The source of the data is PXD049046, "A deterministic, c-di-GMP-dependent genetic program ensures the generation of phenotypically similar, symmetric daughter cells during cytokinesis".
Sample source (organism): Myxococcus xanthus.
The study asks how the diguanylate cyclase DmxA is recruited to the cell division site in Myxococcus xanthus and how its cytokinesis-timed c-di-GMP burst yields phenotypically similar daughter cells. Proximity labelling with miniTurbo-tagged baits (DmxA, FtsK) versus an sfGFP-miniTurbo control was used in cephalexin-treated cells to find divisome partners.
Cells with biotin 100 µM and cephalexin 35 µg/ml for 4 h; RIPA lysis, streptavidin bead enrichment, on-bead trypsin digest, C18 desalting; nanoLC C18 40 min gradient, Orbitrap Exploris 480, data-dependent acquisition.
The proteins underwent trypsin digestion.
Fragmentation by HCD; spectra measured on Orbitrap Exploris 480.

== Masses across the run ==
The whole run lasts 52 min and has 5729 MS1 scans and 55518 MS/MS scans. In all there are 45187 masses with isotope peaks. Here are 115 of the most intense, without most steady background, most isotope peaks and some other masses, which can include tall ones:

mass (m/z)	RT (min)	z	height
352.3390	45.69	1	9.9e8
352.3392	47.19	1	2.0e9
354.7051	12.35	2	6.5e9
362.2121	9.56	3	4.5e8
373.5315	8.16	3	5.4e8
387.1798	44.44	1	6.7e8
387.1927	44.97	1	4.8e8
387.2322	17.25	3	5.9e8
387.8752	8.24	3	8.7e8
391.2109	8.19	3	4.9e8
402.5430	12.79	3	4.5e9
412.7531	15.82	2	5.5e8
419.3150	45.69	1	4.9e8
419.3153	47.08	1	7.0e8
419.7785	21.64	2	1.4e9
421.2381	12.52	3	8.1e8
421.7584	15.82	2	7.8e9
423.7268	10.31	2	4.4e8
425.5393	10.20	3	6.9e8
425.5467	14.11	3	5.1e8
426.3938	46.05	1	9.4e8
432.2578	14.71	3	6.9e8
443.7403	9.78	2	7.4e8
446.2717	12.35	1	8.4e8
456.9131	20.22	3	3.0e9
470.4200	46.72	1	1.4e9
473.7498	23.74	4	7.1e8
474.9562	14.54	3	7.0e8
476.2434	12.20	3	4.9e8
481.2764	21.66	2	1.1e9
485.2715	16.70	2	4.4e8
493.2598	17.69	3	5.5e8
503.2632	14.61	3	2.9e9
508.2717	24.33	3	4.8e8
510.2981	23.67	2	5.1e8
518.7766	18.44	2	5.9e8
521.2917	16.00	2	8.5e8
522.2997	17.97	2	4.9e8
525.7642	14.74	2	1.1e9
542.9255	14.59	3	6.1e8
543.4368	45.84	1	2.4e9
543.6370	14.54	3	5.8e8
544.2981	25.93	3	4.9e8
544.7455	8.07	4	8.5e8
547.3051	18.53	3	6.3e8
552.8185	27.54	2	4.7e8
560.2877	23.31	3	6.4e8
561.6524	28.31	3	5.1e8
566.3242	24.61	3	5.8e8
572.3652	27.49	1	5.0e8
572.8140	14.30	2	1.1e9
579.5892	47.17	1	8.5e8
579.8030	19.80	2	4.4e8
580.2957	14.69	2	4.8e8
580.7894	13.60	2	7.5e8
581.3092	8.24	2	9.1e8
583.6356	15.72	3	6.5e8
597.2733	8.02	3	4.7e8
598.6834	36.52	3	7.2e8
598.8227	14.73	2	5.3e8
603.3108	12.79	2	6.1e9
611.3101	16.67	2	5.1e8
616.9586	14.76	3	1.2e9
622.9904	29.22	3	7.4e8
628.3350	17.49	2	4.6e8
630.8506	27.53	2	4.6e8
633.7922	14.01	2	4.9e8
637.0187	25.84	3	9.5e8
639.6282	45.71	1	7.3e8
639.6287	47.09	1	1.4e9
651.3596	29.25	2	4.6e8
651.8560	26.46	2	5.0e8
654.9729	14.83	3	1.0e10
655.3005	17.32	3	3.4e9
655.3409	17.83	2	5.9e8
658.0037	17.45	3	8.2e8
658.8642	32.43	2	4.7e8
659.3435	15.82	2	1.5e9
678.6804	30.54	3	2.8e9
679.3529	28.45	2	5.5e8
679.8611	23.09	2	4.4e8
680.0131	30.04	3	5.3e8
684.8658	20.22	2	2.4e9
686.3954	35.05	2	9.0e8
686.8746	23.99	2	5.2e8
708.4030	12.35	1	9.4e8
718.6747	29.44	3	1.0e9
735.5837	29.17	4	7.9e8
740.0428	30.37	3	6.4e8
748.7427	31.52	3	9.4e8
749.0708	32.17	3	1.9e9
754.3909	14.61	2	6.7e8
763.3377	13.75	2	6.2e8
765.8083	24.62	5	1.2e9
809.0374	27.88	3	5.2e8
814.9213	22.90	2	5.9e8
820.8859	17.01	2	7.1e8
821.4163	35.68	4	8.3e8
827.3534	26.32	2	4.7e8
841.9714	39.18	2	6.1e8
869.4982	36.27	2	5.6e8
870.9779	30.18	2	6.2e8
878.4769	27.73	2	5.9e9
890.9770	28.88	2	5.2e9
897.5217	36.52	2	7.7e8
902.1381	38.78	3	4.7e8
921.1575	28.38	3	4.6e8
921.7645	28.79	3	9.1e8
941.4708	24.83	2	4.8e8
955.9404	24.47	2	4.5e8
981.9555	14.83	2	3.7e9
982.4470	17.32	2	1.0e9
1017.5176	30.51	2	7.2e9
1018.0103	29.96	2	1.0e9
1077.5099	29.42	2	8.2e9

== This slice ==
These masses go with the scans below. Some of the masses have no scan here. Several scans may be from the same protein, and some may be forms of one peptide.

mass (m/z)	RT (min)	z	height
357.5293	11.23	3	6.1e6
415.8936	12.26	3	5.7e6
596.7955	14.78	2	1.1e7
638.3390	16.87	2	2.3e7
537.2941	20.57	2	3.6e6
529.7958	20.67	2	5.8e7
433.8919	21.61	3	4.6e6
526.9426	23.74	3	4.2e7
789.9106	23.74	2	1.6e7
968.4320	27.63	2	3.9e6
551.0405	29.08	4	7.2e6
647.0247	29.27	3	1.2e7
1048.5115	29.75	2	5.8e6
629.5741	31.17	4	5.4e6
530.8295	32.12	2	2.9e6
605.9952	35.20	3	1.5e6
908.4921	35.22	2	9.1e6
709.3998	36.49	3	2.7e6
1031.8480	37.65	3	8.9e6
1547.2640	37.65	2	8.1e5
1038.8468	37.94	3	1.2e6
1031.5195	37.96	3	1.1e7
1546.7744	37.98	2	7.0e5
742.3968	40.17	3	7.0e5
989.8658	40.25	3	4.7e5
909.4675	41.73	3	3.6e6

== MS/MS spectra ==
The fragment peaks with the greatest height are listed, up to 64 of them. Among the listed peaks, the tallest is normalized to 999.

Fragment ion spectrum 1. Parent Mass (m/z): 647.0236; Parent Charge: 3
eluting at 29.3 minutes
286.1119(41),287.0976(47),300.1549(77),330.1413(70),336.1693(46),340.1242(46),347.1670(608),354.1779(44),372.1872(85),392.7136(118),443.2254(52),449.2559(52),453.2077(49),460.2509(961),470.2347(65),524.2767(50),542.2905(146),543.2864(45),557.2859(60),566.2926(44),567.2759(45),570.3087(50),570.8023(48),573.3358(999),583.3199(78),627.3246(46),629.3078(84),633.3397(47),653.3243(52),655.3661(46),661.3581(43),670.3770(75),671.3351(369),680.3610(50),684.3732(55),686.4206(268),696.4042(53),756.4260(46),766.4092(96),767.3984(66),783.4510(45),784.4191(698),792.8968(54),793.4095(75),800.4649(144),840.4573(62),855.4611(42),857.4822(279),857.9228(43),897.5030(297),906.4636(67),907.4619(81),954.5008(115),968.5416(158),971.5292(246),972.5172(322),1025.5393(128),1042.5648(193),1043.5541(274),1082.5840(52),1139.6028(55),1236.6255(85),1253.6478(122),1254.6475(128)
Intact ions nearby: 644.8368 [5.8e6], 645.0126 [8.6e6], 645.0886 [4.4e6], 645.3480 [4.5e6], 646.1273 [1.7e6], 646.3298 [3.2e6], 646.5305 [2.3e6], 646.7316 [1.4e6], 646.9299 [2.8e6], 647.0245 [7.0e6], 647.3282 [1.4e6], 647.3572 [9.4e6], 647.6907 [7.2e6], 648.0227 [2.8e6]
Top hit: NKEGLELLANGNIILN[Deamidated]GR
Probability correct: 80%
Peak annotations: 286.1119 = internal-NGN | 300.1549 = internal-EGL | 330.1413 = y3-NH3+ | 336.1693 = b6++ | 347.1670 = y3+ | 354.1779 = b3-H2O+ | 372.1872 = b3+ | 392.7136 = b7++ | 443.2254 = y4-NH3+ | 449.2559 = b8++ | 460.2509 = y4+ | 524.2767 = b5-H2O+ | 542.2905 = b5+ | 570.3087 = b11++ | 573.3358 = y5+ | 627.3246 = b12++ | 653.3243 = b6-H2O+ | 671.3351 = b6+ | 686.4206 = y6+ | 756.4260 = a7+ | 766.4092 = b7-H2O+ | 767.3984 = b7-NH3+ | 784.4191 = b7+ | 800.4649 = y7+ | 840.4573 = y8-NH3+ | 857.4822 = y8+ | 897.5030 = b8+ | 954.5008 = y9-NH3+ | 968.5416 = b9+ | 971.5292 = y9+ | 1025.5393 = y10-NH3+ | 1042.5648 = y10+ | 1082.5840 = b10+ | 1139.6028 = b11+ | 1236.6255 = b12-NH3+ | 1253.6478 = b12+ | 1254.6475 = b12+ M+1

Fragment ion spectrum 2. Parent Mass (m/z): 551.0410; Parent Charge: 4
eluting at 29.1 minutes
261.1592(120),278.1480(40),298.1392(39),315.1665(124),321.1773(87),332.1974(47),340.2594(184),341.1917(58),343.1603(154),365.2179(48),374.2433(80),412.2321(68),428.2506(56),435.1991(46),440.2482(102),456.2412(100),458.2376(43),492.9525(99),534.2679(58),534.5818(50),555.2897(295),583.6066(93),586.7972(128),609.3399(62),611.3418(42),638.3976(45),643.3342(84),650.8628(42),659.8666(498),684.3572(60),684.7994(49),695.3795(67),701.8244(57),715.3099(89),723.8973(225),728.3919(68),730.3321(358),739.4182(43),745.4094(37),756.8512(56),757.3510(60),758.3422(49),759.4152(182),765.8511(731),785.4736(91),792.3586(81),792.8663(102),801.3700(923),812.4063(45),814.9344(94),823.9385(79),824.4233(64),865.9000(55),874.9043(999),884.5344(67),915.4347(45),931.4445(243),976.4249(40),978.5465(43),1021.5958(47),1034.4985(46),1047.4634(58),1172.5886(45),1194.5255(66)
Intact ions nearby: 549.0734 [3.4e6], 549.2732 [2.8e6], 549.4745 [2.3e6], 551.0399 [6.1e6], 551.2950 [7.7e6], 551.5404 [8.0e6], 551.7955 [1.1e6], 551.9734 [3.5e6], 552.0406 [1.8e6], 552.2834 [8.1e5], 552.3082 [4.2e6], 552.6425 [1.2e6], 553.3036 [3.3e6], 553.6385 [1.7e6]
Top hit: LLLLFAAGSRDESLC[Carbamidomethyl]PHSSK
Probability correct: 99%
Peak annotations: 261.1592 = internal-LF | 278.1480 = y5++ | 321.1773 = y3+ | 332.1974 = internal-LFA | 340.2594 = b3+ | 374.2433 = internal-LLF | 458.2376 = y4+ | 534.5818 = y15+++ | 555.2897 = y5+ | 583.6066 = y16+++ | 701.8244 = y12++ | 730.3321 = y13++ | 756.8512 = y14-H2O++ | 757.3510 = y14-H2O++ M+1 | 765.8511 = y14++ | 792.3586 = y15-H2O++ | 792.8663 = y15-H2O++ M+1 | 801.3700 = y15++ | 814.9344 = b15-H2O++ | 823.9385 = b15++ | 865.9000 = y16-H2O++ | 874.9043 = y16++ | 915.4347 = y8+ | 931.4445 = y17++
Likely also present: AGDVIVEAGAPAEHVFLLAHGK (4+, m/z 551.05): 341.1917 = y3+ | 343.1603 = b4+ | 412.2321 = y4+ | 638.3976 = y6+ | 684.3572 = b7+ | 884.5344 = y8+ | 1021.5958 = y9+

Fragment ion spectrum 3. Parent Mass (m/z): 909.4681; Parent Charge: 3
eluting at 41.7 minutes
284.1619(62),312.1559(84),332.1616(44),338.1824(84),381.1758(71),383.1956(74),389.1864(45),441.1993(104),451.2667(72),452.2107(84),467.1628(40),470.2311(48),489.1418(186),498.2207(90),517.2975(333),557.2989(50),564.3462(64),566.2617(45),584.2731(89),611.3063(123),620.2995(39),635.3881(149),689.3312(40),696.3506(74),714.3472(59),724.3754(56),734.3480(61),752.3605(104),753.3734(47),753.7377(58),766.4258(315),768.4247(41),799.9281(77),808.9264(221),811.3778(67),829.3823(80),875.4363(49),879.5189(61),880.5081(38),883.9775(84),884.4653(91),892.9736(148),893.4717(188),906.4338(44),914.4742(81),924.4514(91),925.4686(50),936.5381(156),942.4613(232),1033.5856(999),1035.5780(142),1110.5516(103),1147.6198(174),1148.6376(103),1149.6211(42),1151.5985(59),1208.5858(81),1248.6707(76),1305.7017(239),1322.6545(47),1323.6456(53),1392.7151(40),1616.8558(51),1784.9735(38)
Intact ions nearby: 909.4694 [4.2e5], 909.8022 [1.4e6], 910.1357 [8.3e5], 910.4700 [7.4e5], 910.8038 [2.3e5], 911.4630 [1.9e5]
Top hit: SMIGPDIDIPAPDVGTNPGIMALLYR
Probability correct: 99%
Peak annotations: 312.1559 = internal-PDV | 332.1616 = b3+ | 338.1824 = y2+ | 381.1758 = internal-PAPD | 383.1956 = internal-IGPD | 389.1864 = b4+ | 441.1993 = internal-PDID | 451.2667 = y3+ | 517.2975 = y9++ | 564.3462 = y4+ | 635.3881 = y5+ | 696.3506 = b7-H2O+ | 714.3472 = b7+ | 766.4258 = y6+ | 799.9281 = y15-H2O++ | 808.9264 = y15++ | 811.3778 = b8-H2O+ | 829.3823 = b8+ | 879.5189 = y7+ | 883.9775 = y17-H2O++ | 884.4653 = y17-NH3++ | 892.9736 = y17++ | 893.4717 = y17++ M+1 | 924.4514 = b9-H2O+ | 936.5381 = y8+ | 942.4613 = b9+ | 1033.5856 = y9+ | 1110.5516 = b11+ | 1147.6198 = y10+ | 1248.6707 = y11+ | 1305.7017 = y12+ | 1322.6545 = b13+ | 1616.8558 = y15+

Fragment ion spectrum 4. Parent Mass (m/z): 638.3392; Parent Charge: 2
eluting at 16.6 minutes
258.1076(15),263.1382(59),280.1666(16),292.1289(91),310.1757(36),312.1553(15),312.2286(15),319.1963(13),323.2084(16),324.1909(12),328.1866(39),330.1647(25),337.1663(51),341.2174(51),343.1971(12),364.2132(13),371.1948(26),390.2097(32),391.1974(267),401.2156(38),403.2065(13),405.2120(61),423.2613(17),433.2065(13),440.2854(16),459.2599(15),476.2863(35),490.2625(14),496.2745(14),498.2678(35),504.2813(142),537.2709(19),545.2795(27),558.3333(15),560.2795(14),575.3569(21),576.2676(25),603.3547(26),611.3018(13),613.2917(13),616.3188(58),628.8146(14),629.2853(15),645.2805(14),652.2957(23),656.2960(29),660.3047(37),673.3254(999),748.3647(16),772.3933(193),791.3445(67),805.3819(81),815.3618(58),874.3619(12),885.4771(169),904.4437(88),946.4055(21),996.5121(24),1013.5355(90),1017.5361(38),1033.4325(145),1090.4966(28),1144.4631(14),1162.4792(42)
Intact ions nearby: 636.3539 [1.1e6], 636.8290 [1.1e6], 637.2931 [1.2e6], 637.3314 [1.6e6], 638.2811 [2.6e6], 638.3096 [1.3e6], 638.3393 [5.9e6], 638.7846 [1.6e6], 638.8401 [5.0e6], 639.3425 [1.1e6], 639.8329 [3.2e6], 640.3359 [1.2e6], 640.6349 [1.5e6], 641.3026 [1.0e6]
Top hit: VYQLVPGESQR
Probability correct: 99%
Peak annotations: 263.1382 = b2+ | 292.1289 = internal-YQ | 337.1663 = y6++ | 341.2174 = internal-QLV | 390.2097 = y3+ | 391.1974 = b3+ | 405.2120 = internal-YQL | 476.2863 = a4+ | 498.2678 = y9-H2O++ | 504.2813 = b4+ | 575.3569 = a5+ | 576.2676 = y5+ | 603.3547 = b5+ | 656.2960 = y6-NH3+ | 673.3254 = y6+ | 772.3933 = y7+ | 885.4771 = y8+ | 996.5121 = y9-NH3+ | 1013.5355 = y9+
Likely also present: IESMYDSMTAK (2+, m/z 638.28): 319.1963 = y3+ | 330.1647 = b3+ | 537.2709 = y5+ | 652.2957 = y6+ | 815.3618 = y7+ | 946.4055 = y8+ | 1033.4325 = y9+ | 1162.4792 = y10+

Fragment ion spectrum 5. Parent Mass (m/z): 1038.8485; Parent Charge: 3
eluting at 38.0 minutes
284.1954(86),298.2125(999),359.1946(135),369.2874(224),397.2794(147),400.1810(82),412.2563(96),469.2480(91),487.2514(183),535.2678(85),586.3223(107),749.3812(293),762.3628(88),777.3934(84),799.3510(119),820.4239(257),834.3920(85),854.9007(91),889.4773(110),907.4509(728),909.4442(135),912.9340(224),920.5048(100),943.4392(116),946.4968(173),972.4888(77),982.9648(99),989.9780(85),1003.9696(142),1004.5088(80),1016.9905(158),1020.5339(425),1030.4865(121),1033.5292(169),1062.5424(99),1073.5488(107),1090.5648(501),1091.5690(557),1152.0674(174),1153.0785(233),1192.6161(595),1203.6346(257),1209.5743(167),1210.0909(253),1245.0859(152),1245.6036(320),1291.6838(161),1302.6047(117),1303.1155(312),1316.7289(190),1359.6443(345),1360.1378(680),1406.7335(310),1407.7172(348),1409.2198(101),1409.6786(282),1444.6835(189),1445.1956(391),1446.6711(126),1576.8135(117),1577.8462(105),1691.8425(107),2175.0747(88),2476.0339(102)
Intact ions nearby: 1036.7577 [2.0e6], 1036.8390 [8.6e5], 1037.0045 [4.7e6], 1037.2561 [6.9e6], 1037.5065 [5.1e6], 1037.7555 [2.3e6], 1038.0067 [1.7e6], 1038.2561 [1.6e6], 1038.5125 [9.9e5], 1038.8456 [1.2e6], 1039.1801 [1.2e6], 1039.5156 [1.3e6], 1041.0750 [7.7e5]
Top hit: LLAVNDADGTIFNGDGIDVTALSAYVQDPK plus a sodium ion in place of a proton (+21.982 Da), site not determined
Probability correct: 90%
Peak annotations: 284.1954 = internal-LAV | 298.2125 = b3+ | 359.1946 = y3+ | 369.2874 = a4+ | 397.2794 = b4+ | 400.1810 = internal-AVND | 487.2514 = y4+ | 586.3223 = y5+ | 749.3812 = y6+ | 820.4239 = y7+ | 834.3920 = b8+ | 907.4509 = y8+ | 1020.5339 = y9+ | 1073.5488 = y10-H2O+ | 1091.5690 = y10+ | 1192.6161 = y11+ | 1209.5743 = y23++ | 1245.0859 = y24++ | 1291.6838 = y12+ | 1302.6047 = y25++ | 1303.1155 = y25++ M+1 | 1359.6443 = y26++ | 1360.1378 = y26++ M+1 | 1444.6835 = y28++ | 1445.1956 = y28++ M+1 | 1576.8135 = y15+ | 1691.8425 = y16+

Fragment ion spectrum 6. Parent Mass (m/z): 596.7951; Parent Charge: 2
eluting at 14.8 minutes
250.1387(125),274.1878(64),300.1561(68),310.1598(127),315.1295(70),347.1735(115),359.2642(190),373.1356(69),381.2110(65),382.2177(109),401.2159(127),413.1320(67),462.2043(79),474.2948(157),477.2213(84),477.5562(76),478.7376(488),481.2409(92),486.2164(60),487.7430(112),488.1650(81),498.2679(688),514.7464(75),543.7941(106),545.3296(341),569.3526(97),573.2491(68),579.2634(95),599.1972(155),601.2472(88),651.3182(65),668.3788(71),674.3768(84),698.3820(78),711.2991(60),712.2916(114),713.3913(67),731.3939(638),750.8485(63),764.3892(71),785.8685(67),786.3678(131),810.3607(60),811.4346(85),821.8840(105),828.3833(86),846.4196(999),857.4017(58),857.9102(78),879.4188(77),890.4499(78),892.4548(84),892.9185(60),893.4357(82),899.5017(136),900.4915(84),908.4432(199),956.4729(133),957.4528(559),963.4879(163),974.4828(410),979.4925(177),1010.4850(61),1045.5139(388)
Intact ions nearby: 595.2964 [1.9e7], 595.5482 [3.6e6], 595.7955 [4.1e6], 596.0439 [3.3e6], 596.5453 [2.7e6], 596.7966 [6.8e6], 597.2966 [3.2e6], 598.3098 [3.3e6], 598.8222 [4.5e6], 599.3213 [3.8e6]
Top hit: FAQDGEADLVK
Probability correct: 99%
Peak annotations: 300.1561 = internal-ADL | 315.1295 = internal-AQD | 347.1735 = b3+ | 359.2642 = y3+ | 373.1356 = internal-DGEA | 462.2043 = b4+ | 474.2948 = y4+ | 478.7376 = y9-H2O++ | 487.7430 = y9++ | 514.7464 = y10-NH3++ | 545.3296 = y5+ | 674.3768 = y6+ | 713.3913 = y7-H2O+ | 731.3939 = y7+ | 846.4196 = y8+ | 956.4729 = y9-H2O+ | 957.4528 = y9-NH3+ | 974.4828 = y9+ | 1045.5139 = y10+

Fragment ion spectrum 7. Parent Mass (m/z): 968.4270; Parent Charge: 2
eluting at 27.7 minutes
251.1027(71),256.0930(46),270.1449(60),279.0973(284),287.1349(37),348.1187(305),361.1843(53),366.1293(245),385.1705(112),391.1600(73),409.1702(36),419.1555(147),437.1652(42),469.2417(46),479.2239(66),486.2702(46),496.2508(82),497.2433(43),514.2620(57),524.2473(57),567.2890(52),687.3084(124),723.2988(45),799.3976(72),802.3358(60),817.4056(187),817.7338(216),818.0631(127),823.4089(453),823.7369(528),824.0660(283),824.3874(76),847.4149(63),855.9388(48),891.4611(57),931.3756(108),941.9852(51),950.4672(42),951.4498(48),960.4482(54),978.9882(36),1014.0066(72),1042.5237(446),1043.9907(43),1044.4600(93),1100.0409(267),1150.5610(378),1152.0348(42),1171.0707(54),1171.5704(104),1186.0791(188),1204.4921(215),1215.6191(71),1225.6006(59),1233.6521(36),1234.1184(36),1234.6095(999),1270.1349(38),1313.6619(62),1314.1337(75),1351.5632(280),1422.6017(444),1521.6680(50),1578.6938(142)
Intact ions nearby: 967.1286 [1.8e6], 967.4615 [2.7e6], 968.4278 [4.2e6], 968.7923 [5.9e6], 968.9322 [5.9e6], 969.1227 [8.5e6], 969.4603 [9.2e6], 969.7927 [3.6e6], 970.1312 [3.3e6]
Top hit: ATGQGVAFC[Carbamidomethyl]IEDYYADR
Probability correct: 99%
Peak annotations: 287.1349 = internal-TGQ | 361.1843 = y3+ | 486.2702 = a6+ | 496.2508 = b6-H2O+ | 514.2620 = b6+ | 524.2473 = y4+ | 567.2890 = b7-H2O+ | 687.3084 = y5+ | 802.3358 = y6+ | 931.3756 = y7+ | 1044.4600 = y8+ | 1204.4921 = y9+ | 1351.5632 = y10+ | 1422.6017 = y11+ | 1521.6680 = y12+ | 1578.6938 = y13+

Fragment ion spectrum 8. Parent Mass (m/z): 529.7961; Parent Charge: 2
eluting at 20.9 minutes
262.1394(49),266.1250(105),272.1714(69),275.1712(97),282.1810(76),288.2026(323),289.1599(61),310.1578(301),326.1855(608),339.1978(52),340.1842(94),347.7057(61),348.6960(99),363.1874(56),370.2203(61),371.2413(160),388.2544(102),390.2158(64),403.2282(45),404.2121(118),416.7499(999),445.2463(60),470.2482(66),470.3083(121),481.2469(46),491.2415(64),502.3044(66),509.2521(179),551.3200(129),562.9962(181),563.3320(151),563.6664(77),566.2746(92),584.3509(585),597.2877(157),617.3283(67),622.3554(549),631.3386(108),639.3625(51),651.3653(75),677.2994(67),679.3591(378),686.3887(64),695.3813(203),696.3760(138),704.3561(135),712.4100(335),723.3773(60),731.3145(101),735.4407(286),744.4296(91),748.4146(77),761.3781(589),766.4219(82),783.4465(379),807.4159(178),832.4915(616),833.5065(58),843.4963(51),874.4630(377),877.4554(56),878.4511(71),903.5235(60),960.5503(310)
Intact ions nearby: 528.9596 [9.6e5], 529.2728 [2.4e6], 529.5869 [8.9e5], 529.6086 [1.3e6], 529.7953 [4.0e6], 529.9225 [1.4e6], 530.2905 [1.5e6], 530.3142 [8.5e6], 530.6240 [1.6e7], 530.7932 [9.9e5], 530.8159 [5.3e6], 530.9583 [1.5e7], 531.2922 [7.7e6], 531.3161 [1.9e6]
Top hit: ALLGSDVDIR
Probability correct: 90%
Peak annotations: 288.2026 = y2+ | 403.2282 = y3+ | 617.3283 = y5+ | 704.3561 = y6+ | 761.3781 = y7+ | 874.4630 = y8+
Likely also present: VGAPIAYIGAK (2+, m/z 530.31): 275.1712 = y3+ | 388.2544 = y4+ | 551.3200 = y5+ | 622.3554 = y6+ | 735.4407 = y7+ | 832.4915 = y8+ | 903.5235 = y9+ | 960.5503 = y10+

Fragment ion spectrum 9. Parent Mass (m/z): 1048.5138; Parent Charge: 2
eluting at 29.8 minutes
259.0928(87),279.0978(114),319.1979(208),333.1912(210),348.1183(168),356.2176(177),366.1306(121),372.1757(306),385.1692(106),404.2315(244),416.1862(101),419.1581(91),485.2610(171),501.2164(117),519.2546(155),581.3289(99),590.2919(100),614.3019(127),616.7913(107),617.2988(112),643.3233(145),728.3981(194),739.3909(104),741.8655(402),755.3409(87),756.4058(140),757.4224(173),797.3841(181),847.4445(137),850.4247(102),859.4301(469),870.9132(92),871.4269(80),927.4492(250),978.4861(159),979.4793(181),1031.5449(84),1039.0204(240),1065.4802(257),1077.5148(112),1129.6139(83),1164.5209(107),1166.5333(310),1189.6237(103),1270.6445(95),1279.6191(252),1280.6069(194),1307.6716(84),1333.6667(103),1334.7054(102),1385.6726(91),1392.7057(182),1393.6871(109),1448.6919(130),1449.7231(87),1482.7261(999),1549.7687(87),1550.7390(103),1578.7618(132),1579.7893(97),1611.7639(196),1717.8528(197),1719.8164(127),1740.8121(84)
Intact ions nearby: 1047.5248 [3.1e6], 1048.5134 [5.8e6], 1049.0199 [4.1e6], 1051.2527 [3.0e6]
Top hit: LELEEPDYEHIFYVTAK
Probability correct: 99%
Peak annotations: 319.1979 = y3+ | 356.2176 = b3+ | 372.1757 = internal-ELE | 485.2610 = b4+ | 501.2164 = internal-ELEE | 581.3289 = y5+ | 614.3019 = b5+ | 728.3981 = y6+ | 741.8655 = y12++ | 797.3841 = y13-H2O++ | 870.9132 = y14++ | 927.4492 = y15++ | 1270.6445 = y10+ | 1385.6726 = y11+ | 1482.7261 = y12+ | 1611.7639 = y13+ | 1740.8121 = y14+

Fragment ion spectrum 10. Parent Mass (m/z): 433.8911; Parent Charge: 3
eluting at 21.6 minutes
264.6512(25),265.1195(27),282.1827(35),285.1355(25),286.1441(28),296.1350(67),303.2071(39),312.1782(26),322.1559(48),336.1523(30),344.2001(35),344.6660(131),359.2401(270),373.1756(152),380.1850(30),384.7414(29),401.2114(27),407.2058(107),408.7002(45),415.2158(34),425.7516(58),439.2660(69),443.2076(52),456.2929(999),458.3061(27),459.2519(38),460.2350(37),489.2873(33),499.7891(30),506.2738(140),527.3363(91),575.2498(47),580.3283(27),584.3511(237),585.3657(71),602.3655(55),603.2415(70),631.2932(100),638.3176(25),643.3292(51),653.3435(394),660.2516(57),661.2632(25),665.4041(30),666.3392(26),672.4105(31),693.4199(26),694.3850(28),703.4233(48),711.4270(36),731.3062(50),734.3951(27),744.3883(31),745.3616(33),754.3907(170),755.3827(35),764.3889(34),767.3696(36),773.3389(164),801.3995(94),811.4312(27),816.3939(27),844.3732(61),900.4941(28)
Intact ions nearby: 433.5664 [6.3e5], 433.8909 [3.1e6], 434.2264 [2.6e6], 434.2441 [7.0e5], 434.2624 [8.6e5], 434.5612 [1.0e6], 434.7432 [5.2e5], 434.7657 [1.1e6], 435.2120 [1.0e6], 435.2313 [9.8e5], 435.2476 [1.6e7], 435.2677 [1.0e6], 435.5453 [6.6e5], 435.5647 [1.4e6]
Top hit: GTHFC[Carbamidomethyl]LGAPLAR
Probability correct: 99%
Peak annotations: 282.1827 = internal-APL | 285.1355 = internal-HF | 296.1350 = b3+ | 359.2401 = y3+ | 439.2660 = y4-NH3+ | 443.2076 = b4+ | 456.2929 = y4+ | 584.3511 = y6+ | 773.3389 = b7+ | 844.3732 = b8+

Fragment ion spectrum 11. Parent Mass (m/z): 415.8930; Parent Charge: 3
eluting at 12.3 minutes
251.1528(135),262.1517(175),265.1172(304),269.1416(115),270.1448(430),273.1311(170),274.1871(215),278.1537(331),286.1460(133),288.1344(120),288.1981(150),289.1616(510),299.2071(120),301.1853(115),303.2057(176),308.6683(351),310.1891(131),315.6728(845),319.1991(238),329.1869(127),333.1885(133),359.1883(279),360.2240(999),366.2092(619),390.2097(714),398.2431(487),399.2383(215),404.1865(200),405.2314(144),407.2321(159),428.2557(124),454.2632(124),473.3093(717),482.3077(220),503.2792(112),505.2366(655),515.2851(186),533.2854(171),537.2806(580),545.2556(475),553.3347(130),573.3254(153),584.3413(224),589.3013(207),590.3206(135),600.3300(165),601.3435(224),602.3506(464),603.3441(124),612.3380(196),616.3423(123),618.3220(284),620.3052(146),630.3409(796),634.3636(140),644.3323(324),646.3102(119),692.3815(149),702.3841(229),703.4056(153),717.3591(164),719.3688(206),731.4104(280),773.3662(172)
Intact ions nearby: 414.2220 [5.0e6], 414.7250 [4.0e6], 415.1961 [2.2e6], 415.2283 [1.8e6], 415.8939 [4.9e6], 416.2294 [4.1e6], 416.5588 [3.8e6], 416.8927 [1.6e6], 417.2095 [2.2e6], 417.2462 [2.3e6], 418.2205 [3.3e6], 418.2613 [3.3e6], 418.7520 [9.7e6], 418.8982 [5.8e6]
Top hit: TAKEDVELGGVK
Probability correct: 99%
Peak annotations: 273.1311 = b5++ | 301.1853 = b3+ | 303.2057 = y3+ | 360.2240 = y4+ | 473.3093 = y5+ | 545.2556 = b5+ | 584.3413 = y6-H2O+ | 602.3506 = y6+ | 644.3323 = b6+ | 773.3662 = b7+
Likely also present: AKDTLTITDNR (3+, m/z 416.56): 289.1616 = y2+ | 404.1865 = y3+ | 505.2366 = y4+ | 618.3220 = y5+ | 630.3409 = b6+ | 719.3688 = y6+

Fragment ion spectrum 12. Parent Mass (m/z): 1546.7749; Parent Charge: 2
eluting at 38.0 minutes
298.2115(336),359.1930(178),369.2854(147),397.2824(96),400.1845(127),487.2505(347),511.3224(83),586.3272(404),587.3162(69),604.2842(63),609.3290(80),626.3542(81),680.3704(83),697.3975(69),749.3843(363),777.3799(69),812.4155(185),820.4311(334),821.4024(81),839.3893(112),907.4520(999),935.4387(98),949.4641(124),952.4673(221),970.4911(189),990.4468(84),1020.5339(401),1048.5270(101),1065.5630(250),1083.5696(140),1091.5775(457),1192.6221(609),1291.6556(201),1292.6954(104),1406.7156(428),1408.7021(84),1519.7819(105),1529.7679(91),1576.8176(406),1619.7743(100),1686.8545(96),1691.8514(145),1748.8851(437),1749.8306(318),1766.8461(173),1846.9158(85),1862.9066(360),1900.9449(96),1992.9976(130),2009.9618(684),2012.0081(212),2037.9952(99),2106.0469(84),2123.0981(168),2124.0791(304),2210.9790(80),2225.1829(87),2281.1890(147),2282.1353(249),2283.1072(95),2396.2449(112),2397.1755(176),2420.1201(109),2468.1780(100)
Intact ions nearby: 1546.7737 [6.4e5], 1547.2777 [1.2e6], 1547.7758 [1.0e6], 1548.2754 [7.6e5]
Relative to scan 5, this peptide measures about 21.99 Da lighter. The peaks in common include scan 5's y6+, y7+, y8+, y9+, y10+, y11+, y15+ and y16+. Shifted by that mass: scan 5's b8+ to 812.4155.
Top hit: LLAVNDADGTIFNGDGIDVTALSAYVQDPK
Probability correct: 99%
Peak annotations: 298.2115 = b3+ | 359.1930 = y3+ | 369.2854 = a4+ | 397.2824 = b4+ | 400.1845 = internal-AVND | 487.2505 = y4+ | 511.3224 = b5+ | 586.3272 = y5+ | 609.3290 = b6-NH3+ | 626.3542 = b6+ | 680.3704 = b7-NH3+ | 697.3975 = b7+ | 749.3843 = y6+ | 812.4155 = b8+ | 820.4311 = y7+ | 907.4520 = y8+ | 952.4673 = b10-H2O+ | 970.4911 = b10+ | 1020.5339 = y9+ | 1065.5630 = b11-H2O+ | 1083.5696 = b11+ | 1091.5775 = y10+ | 1192.6221 = y11+ | 1406.7156 = y13+ | 1519.7819 = y14+ | 1576.8176 = y15+ | 1686.8545 = b17+ | 1691.8514 = y16+ | 1748.8851 = y17+ | 1862.9066 = y18+ | 1900.9449 = b19+ | 2009.9618 = y19+ | 2106.0469 = y20-NH3+ | 2123.0981 = y20+

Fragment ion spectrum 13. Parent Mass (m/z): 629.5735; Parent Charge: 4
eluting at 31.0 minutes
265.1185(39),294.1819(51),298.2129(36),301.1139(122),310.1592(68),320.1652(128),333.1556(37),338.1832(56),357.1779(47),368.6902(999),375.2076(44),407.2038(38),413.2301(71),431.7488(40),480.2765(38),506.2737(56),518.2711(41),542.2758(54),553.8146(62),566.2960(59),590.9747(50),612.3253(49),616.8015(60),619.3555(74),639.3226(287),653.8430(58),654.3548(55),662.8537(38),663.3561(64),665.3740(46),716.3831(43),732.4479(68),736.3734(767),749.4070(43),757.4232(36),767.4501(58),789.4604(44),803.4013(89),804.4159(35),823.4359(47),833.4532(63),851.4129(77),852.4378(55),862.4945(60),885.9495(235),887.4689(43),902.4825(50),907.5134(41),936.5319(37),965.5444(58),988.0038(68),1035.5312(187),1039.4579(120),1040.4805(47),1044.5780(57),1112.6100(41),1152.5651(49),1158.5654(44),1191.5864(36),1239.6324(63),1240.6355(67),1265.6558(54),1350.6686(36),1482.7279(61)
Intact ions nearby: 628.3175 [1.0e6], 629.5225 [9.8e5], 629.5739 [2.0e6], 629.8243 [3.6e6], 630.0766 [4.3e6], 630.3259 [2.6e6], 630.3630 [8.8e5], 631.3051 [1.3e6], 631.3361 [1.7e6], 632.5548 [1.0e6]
Top hit: AILDQGFPTAHVLLGMDPPEHTR
Probability correct: 99%
Peak annotations: 298.2129 = b3+ | 301.1139 = internal-DQG | 320.1652 = y5++ | 333.1556 = internal-QGF | 357.1779 = internal-LDQ | 368.6902 = y6++ | 407.2038 = internal-PTAH | 413.2301 = y3+ | 506.2737 = internal-PTAHV | 542.2758 = y4+ | 590.9747 = y16+++ | 619.3555 = internal-PTAHVL | 639.3226 = y5+ | 736.3734 = y6+ | 851.4129 = y7+ | 885.9495 = y16++ | 988.0038 = y18++ | 1039.4579 = y9+ | 1152.5651 = y10+ | 1265.6558 = y11+

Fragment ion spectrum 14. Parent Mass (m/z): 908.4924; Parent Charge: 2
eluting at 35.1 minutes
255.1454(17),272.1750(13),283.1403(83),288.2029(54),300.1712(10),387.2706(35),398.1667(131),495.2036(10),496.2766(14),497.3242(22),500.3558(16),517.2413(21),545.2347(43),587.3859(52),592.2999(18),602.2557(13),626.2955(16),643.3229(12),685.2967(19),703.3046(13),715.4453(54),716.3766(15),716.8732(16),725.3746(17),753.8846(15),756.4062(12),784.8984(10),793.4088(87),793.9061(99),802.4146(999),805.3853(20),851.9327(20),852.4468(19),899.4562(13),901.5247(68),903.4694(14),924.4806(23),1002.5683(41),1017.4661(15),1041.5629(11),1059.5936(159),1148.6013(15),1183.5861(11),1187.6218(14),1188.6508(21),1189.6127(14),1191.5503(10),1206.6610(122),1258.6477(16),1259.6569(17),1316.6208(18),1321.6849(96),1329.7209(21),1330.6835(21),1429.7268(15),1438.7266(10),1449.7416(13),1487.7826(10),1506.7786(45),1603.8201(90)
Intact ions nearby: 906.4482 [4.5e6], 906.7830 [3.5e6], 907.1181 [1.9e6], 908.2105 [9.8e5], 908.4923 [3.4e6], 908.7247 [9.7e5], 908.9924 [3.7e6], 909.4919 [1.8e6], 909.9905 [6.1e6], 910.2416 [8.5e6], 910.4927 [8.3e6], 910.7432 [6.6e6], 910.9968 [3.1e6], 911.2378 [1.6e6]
Top hit: LVPGQDFGTWQSLVLR
Probability correct: 99%
Peak annotations: 283.1403 = internal-PGQ | 288.2029 = y2+ | 387.2706 = y3+ | 398.1667 = internal-PGQD | 500.3558 = y4+ | 545.2347 = internal-PGQDF | 587.3859 = y5+ | 592.2999 = b6-H2O+ | 602.2557 = internal-PGQDFG | 715.4453 = y6+ | 716.3766 = y12-H2O++ | 716.8732 = y12-NH3++ | 725.3746 = y12++ | 753.8846 = y13++ | 793.4088 = y14-H2O++ | 793.9061 = y14-NH3++ | 802.4146 = y14++ | 901.5247 = y7+ | 1002.5683 = y8+ | 1059.5936 = y9+ | 1188.6508 = y10-H2O+ | 1206.6610 = y10+ | 1316.6208 = b12+ | 1321.6849 = y11+ | 1429.7268 = b13+ | 1449.7416 = y12+ | 1506.7786 = y13+ | 1603.8201 = y14+

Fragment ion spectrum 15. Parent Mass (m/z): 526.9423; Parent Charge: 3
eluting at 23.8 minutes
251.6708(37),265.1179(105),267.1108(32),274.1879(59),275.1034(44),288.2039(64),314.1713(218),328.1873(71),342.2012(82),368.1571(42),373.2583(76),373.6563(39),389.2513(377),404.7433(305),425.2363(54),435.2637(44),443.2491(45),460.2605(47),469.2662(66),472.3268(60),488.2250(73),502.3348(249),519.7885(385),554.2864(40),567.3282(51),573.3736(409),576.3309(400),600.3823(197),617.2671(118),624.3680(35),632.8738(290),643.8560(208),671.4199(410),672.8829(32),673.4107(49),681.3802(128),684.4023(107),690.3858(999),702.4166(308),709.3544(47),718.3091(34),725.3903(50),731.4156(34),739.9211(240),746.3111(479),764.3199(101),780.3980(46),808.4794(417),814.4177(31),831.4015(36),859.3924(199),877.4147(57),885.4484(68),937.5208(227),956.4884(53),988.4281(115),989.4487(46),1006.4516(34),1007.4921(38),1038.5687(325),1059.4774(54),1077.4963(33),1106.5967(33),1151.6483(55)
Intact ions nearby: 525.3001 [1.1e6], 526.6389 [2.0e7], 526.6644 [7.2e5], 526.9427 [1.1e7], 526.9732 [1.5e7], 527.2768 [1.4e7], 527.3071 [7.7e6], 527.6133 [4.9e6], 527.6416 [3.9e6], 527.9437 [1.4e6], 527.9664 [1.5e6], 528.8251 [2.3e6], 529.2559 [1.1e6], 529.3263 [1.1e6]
Top hit: EYGREEIEAITLR
Probability correct: 99%
Peak annotations: 251.6708 = y4++ | 265.1179 = a2+ | 275.1034 = b2-H2O+ | 288.2039 = y2+ | 373.6563 = b6-H2O++ | 389.2513 = y3+ | 488.2250 = b4-H2O+ | 502.3348 = y4+ | 573.3736 = y5+ | 617.2671 = b5-H2O+ | 643.8560 = y11++ | 684.4023 = y6-H2O+ | 702.4166 = y6+ | 725.3903 = y12++ | 746.3111 = b6-H2O+ | 764.3199 = b6+ | 859.3924 = b7-H2O+ | 877.4147 = b7+ | 988.4281 = b8-H2O+ | 1006.4516 = b8+ | 1059.4774 = b9-H2O+ | 1077.4963 = b9+
Likely also present: VVDLLTEHAQVVVR (3+, m/z 526.64): 274.1879 = y2+ | 314.1713 = b3+ | 373.2583 = y3+ | 472.3268 = y4+ | 600.3823 = y5+ | 671.4199 = y6+ | 808.4794 = y7+ | 937.5208 = y8+ | 1038.5687 = y9+

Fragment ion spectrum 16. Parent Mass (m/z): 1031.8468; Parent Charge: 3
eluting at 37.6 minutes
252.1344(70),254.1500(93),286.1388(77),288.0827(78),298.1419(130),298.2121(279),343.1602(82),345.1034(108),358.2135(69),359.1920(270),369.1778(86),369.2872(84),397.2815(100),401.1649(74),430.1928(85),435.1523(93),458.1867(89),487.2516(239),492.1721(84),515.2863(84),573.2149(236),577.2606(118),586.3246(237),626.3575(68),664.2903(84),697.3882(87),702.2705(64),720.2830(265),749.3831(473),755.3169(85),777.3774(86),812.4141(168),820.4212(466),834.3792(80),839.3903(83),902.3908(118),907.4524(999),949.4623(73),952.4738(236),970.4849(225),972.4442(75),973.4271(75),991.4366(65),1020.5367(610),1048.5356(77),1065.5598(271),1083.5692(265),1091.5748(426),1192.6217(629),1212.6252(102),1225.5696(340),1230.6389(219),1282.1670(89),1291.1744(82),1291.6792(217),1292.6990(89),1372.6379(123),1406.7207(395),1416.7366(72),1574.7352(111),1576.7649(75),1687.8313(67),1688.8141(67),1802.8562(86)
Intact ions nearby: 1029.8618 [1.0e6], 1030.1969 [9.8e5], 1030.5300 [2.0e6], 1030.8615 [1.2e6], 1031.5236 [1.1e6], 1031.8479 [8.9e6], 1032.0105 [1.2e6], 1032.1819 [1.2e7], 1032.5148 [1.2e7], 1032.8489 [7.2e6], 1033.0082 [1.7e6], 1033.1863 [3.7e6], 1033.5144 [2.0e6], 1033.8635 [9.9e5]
Compared with scan 12, this peptide measures about 0.98 Da heavier. The peaks in common include scan 12's y5+, y6+, y7+, y8+, y9+, y10+, y11+ and y13+. Shifted by that mass: scan 12's b17+ to 1687.8313.
Top hit: LLAVNDADGTIFN[Deamidated]GDGIDVTALSAYVQDPK
Probability correct: 90%
Peak annotations: 286.1388 = internal-DGI | 288.0827 = internal-N[Deamidated]GD | 298.2121 = b3+ | 343.1602 = internal-VQD | 345.1034 = internal-N[Deamidated]GDG | 359.1920 = y3+ | 369.2872 = a4+ | 397.2815 = b4+ | 401.1649 = internal-DGID | 435.1523 = internal-FN[Deamidated]GD | 487.2516 = y4+ | 586.3246 = y5+ | 626.3575 = b6+ | 697.3882 = b7+ | 749.3831 = y6+ | 812.4141 = b8+ | 820.4212 = y7+ | 907.4524 = y8+ | 952.4738 = b10-H2O+ | 970.4849 = b10+ | 1020.5367 = y9+ | 1065.5598 = b11-H2O+ | 1083.5692 = b11+ | 1091.5748 = y10+ | 1192.6217 = y11+ | 1212.6252 = b12-H2O+ | 1230.6389 = b12+ | 1291.6792 = y12+ | 1406.7207 = y13+ | 1574.7352 = b16+ | 1687.8313 = b17+ | 1802.8562 = b18+

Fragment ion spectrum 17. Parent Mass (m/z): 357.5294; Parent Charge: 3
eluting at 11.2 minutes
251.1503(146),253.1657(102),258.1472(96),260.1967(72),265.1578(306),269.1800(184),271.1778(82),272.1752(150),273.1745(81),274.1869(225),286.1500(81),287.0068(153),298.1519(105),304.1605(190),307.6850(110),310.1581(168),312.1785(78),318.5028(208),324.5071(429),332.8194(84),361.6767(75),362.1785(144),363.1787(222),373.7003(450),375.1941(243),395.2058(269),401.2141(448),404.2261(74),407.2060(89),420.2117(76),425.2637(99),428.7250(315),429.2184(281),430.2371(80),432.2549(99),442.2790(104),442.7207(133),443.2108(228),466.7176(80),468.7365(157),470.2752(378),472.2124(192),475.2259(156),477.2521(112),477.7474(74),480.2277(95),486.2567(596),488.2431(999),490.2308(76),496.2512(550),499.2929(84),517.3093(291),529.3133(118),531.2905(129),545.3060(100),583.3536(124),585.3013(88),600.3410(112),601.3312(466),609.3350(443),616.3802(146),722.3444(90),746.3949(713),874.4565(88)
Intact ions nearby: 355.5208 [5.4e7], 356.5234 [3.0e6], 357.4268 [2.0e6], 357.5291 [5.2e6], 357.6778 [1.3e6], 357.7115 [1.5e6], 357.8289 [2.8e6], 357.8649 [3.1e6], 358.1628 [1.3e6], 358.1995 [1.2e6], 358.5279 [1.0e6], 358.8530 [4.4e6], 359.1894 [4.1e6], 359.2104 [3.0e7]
Top hit: VPQHLTYGR
Probability correct: 99%
Peak annotations: 324.5071 = y8+++ | 363.1787 = internal-PQH | 373.7003 = y6++ | 395.2058 = y3+ | 428.7250 = y7-H2O++ | 429.2184 = y7-NH3++ | 477.2521 = y8-H2O++ | 477.7474 = y8-NH3++ | 486.2567 = y8++ | 496.2512 = y4+ | 609.3350 = y5+ | 746.3949 = y6+ | 874.4565 = y7+

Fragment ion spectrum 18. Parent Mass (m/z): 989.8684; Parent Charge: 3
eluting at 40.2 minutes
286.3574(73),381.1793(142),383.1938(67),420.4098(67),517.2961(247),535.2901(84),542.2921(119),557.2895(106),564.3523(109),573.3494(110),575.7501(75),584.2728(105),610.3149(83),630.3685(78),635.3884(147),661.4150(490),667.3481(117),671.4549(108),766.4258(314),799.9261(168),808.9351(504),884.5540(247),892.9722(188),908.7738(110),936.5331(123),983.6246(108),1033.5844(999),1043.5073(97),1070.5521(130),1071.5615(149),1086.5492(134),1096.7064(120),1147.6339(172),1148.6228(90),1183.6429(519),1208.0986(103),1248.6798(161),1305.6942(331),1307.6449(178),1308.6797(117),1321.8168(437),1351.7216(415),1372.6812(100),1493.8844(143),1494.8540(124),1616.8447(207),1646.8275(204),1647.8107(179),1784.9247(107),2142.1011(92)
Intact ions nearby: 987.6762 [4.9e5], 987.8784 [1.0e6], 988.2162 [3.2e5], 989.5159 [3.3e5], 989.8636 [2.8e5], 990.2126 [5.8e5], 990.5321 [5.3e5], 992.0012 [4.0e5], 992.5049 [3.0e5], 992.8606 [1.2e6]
Relative to scan 3, this peptide measures about 241.20 Da heavier. Shared peaks include that scan's y9+, y9++, y10+, y11+, y12+, y15+, y15++ and y17++. Shifted by that mass: scan 3's b3+ to 573.3494 (b5+ here), b9+ to 1183.6429 (b11+ here).
Top hit: LKSMIGPDIDIPAPDVGTNPGIMALLYR
Probability correct: 90%
Peak annotations: 381.1793 = internal-PAPD | 383.1938 = internal-IGPD | 517.2961 = y9++ | 564.3523 = y4+ | 573.3494 = b5+ | 630.3685 = b6+ | 635.3884 = y5+ | 766.4258 = y6+ | 799.9261 = y15-H2O++ | 808.9351 = y15++ | 892.9722 = y17++ | 936.5331 = y8+ | 1033.5844 = y9+ | 1070.5521 = b10+ | 1071.5615 = b10+ M+1 | 1147.6339 = y10+ | 1183.6429 = b11+ | 1248.6798 = y11+ | 1305.6942 = y12+ | 1351.7216 = b13+ | 1616.8447 = y15+ | 1784.9247 = y17+

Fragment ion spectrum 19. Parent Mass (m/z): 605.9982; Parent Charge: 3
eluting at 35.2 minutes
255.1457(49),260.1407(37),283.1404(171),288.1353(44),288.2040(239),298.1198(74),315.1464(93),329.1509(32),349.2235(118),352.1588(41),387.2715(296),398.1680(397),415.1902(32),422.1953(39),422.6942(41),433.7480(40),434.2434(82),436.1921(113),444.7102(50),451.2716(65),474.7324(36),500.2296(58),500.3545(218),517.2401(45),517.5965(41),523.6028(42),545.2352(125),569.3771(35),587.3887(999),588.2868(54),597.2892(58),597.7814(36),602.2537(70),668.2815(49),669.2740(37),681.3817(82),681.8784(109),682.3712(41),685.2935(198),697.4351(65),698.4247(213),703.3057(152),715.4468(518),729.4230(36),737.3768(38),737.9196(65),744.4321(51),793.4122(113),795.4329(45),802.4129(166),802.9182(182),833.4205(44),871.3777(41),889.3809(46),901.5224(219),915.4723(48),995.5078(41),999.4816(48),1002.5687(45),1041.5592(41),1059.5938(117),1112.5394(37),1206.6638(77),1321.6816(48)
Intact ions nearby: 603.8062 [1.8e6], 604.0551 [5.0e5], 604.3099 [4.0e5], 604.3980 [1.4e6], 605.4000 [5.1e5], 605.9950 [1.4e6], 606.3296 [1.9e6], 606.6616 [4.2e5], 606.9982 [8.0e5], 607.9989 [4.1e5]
The same neutral mass as scan 14, in a different charge state and at about the same time. Recurring here: scan 14's y5+, y6+, y7+, y8+, y9+, y10+, y11+ and y14++.
Top hit: LVPGQDFGTWQSLVLR
Probability correct: 99%
Peak annotations: 260.1407 = internal-TW-CO | 283.1404 = internal-PGQ | 288.1353 = internal-TW | 288.2040 = y2+ | 315.1464 = internal-WQ | 349.2235 = b4-H2O+ | 387.2715 = y3+ | 398.1680 = internal-PGQD | 451.2716 = y7++ | 500.3545 = y4+ | 545.2352 = internal-PGQDF | 569.3771 = y5-H2O+ | 587.3887 = y5+ | 602.2537 = internal-PGQDFG | 697.4351 = y6-H2O+ | 698.4247 = y6-NH3+ | 715.4468 = y6+ | 793.4122 = y14-H2O++ | 802.4129 = y14++ | 802.9182 = y14++ M+1 | 901.5224 = y7+ | 915.4723 = b9+ | 1002.5687 = y8+ | 1059.5938 = y9+ | 1206.6638 = y10+ | 1321.6816 = y11+

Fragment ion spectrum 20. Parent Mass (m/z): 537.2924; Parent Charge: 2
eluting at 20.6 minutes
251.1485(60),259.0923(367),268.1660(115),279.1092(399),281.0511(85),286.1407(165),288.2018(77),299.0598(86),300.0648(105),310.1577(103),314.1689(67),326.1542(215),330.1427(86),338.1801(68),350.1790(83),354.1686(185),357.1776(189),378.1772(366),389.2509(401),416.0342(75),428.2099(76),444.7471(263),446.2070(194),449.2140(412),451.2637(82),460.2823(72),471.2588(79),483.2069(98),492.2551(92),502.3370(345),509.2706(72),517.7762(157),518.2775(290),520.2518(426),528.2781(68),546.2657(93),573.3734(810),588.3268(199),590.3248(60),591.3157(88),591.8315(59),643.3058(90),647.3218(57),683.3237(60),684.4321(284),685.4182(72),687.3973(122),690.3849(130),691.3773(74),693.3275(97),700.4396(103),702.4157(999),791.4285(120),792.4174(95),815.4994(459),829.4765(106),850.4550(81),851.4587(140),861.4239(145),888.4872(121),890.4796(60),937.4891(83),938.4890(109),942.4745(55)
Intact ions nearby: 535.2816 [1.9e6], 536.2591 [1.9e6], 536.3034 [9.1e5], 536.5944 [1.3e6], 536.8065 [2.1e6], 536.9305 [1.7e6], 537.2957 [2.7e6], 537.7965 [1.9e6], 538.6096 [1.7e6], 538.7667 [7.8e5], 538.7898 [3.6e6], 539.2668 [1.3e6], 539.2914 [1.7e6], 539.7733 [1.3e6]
Against scan 15, the neutral mass is about 505.23 Da lighter. Shared peaks include that scan's y2+, y3+, y4+, y5+ and y6+. Moved by the same mass: that scan's b6+ to 259.0923 (b2+ here).
Top hit: EEIEAITLR
Probability correct: 90%
Peak annotations: 259.0923 = b2+ | 288.2018 = y2+ | 314.1689 = internal-IEA | 354.1686 = b3-H2O+ | 389.2509 = y3+ | 483.2069 = b4-H2O+ | 502.3370 = y4+ | 573.3734 = y5+ | 702.4157 = y6+ | 815.4994 = y7+
Likely also present: IAPTVMVDVK (2+, m/z 536.81): 591.3157 = y5+ | 690.3849 = y6+ | 791.4285 = y7+ | 888.4872 = y8+

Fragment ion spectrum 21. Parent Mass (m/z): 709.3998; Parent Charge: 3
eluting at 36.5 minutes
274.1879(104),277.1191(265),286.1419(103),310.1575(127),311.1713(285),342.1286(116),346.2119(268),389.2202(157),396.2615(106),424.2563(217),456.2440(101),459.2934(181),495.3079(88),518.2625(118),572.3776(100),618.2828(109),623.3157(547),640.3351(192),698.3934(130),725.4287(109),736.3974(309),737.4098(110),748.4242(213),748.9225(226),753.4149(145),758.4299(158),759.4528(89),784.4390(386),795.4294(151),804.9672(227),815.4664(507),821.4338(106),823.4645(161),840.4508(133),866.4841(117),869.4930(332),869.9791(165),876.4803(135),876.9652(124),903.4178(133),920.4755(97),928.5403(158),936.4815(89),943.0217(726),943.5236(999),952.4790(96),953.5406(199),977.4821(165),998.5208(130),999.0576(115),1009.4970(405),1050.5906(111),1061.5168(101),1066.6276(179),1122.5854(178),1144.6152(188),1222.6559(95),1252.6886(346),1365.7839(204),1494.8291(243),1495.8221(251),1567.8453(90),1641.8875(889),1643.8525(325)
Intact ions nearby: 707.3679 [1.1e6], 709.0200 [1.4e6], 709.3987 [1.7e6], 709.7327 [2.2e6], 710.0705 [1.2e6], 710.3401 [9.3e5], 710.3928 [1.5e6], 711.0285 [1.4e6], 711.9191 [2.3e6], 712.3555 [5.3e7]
Top hit: LQFEITTNILLDRLPDPK
Probability correct: 50%
Other possibilities: LQFEITTNLLLDRLPDPK (50%)
These differ only by I and L, which have the same mass.
Peak annotations (first sequence): 389.2202 = b3+ | 456.2440 = y4+ | 518.2625 = b4+ | 725.4287 = y6+ | 748.4242 = y13++ | 748.9225 = y13++ M+1 | 804.9672 = y14++ | 840.4508 = y7+ | 869.4930 = y15++ | 943.0217 = y16++ | 943.5236 = y16++ M+1 | 953.5406 = y8+ | 1066.6276 = y9+ | 1495.8221 = y13+

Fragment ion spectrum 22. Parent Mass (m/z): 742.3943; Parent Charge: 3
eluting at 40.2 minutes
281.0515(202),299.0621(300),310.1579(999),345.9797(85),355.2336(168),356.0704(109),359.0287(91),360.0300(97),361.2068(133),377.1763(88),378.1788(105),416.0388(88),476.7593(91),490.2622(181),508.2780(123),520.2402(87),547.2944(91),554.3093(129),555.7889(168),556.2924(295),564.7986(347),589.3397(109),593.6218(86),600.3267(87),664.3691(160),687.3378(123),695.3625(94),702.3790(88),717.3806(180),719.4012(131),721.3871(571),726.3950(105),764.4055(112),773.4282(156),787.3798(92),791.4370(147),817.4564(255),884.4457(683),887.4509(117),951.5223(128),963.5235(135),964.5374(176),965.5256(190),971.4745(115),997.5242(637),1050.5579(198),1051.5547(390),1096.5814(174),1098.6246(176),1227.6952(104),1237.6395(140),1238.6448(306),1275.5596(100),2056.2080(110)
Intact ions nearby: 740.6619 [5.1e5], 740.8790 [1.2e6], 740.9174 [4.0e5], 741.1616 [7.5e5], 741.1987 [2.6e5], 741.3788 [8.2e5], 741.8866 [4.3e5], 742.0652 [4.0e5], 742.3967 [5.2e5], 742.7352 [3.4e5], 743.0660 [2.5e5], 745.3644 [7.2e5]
Top hit: unknown

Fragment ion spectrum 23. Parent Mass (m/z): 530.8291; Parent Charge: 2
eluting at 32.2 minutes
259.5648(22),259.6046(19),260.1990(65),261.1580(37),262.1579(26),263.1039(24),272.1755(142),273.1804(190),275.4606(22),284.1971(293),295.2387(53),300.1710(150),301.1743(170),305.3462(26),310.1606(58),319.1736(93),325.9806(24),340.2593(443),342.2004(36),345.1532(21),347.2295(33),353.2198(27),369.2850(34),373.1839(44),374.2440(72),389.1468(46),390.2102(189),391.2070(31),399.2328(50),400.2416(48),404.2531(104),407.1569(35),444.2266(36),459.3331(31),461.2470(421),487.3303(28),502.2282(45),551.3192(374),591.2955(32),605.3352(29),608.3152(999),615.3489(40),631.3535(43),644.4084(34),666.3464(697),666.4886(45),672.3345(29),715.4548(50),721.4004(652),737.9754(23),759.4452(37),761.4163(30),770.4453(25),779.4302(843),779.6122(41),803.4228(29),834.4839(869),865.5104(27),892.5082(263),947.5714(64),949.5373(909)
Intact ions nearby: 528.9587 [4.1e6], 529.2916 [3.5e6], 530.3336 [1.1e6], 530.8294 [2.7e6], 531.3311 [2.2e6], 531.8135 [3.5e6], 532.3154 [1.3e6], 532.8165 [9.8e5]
Top hit: LLLLFAAGSR
Probability correct: 99%
Peak annotations: 261.1580 = internal-LF | 319.1736 = y3+ | 340.2593 = b3+ | 373.1839 = y4-NH3+ | 374.2440 = internal-LLF | 390.2102 = y4+ | 461.2470 = y5+ | 487.3303 = internal-LLLF | 608.3152 = y6+ | 721.4004 = y7+ | 834.4839 = y8+ | 947.5714 = y9+
Likely also present: LGLLDFGSIK (2+, m/z 531.81): 260.1990 = y2+ | 284.1971 = b3+ | 347.2295 = y3+ | 404.2531 = y4+ | 551.3192 = y5+ | 666.3464 = y6+ | 779.4302 = y7+ | 949.5373 = y9+

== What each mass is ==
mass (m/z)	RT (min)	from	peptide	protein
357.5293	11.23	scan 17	VPQHLTYGR	Cytochrome P450 family protein (Q1CW12)
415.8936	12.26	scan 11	TAKEDVELGGVK	Cytochrome P450 family protein (Q1CW12)
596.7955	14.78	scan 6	FAQDGEADLVK	Cytochrome P450 family protein (Q1CW12)
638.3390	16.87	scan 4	VYQLVPGESQR	Glu/Leu/Phe/Val dehydrogenase family protein (Q1D4C2)
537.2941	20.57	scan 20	EEIEAITLR	Glu/Leu/Phe/Val dehydrogenase family protein (Q1D4C2)
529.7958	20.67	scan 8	ALLGSDVDIR	Glu/Leu/Phe/Val dehydrogenase family protein (Q1D4C2)
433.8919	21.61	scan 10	GTHFC[Carbamidomethyl]LGAPLAR	Cytochrome P450 family protein (Q1CW12)
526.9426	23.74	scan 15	EYGREEIEAITLR	Glu/Leu/Phe/Val dehydrogenase family protein (Q1D4C2)
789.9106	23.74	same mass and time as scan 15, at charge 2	EYGREEIEAITLR	Glu/Leu/Phe/Val dehydrogenase family protein (Q1D4C2)
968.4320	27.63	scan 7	ATGQGVAFC[Carbamidomethyl]IEDYYADR	Glu/Leu/Phe/Val dehydrogenase family protein (Q1D4C2)
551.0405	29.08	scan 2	LLLLFAAGSRDESLC[Carbamidomethyl]PHSSK	Cytochrome P450 family protein (Q1CW12)
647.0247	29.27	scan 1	NKEGLELLANGNIILN[Deamidated]GR (uncertain)	Glu/Leu/Phe/Val dehydrogenase family protein (Q1D4C2), if the peptide is right
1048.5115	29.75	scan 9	LELEEPDYEHIFYVTAK	Glu/Leu/Phe/Val dehydrogenase family protein (Q1D4C2)
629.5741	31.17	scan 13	AILDQGFPTAHVLLGMDPPEHTR	Cytochrome P450 family protein (Q1CW12)
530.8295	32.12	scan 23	LLLLFAAGSR	Cytochrome P450 family protein (Q1CW12)
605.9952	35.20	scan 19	LVPGQDFGTWQSLVLR	Cytochrome P450 family protein (Q1CW12)
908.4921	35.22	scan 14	LVPGQDFGTWQSLVLR	Cytochrome P450 family protein (Q1CW12)
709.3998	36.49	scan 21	LQFEITTNILLDRLPDPK (I or L uncertain)	Cytochrome P450 family protein (Q1CW12)
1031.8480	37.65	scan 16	LLAVNDADGTIFN[Deamidated]GDGIDVTALSAYVQDPK	Glu/Leu/Phe/Val dehydrogenase family protein (Q1D4C2)
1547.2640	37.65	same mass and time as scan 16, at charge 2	LLAVNDADGTIFN[Deamidated]GDGIDVTALSAYVQDPK	Glu/Leu/Phe/Val dehydrogenase family protein (Q1D4C2)
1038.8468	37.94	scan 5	LLAVNDADGTIFNGDGIDVTALSAYVQDPK plus a sodium ion in place of a proton (+21.982 Da), site not determined	Glu/Leu/Phe/Val dehydrogenase family protein (Q1D4C2)
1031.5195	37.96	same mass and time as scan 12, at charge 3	LLAVNDADGTIFNGDGIDVTALSAYVQDPK	Glu/Leu/Phe/Val dehydrogenase family protein (Q1D4C2)
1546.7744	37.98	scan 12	LLAVNDADGTIFNGDGIDVTALSAYVQDPK	Glu/Leu/Phe/Val dehydrogenase family protein (Q1D4C2)
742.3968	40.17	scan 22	not assigned	-
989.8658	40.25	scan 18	LKSMIGPDIDIPAPDVGTNPGIMALLYR	Glu/Leu/Phe/Val dehydrogenase family protein (Q1D4C2)
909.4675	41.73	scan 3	SMIGPDIDIPAPDVGTNPGIMALLYR	Glu/Leu/Phe/Val dehydrogenase family protein (Q1D4C2)

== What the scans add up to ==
- Scans 2, 6, 10, 11, 13, 14, 17, 19, 21 and 23: 9 peptides of Cytochrome P450 family protein (MXAN_7298, Q1CW12). These scans cover residues 98-120, 152-162, 318-329, 336-355 and 363-417 of its 429 residues.
- Scans 3, 4, 5, 7, 8, 9, 12, 15, 16, 18 and 20: 9 peptides of Glu/Leu/Phe/Val dehydrogenase family protein (MXAN_4327, Q1D4C2). These scans cover residues 35-51, 95-104, 115-125, 186-198, 203-230, 262-278 and 310-339 of its 509 residues. Scan 1 may belong here too.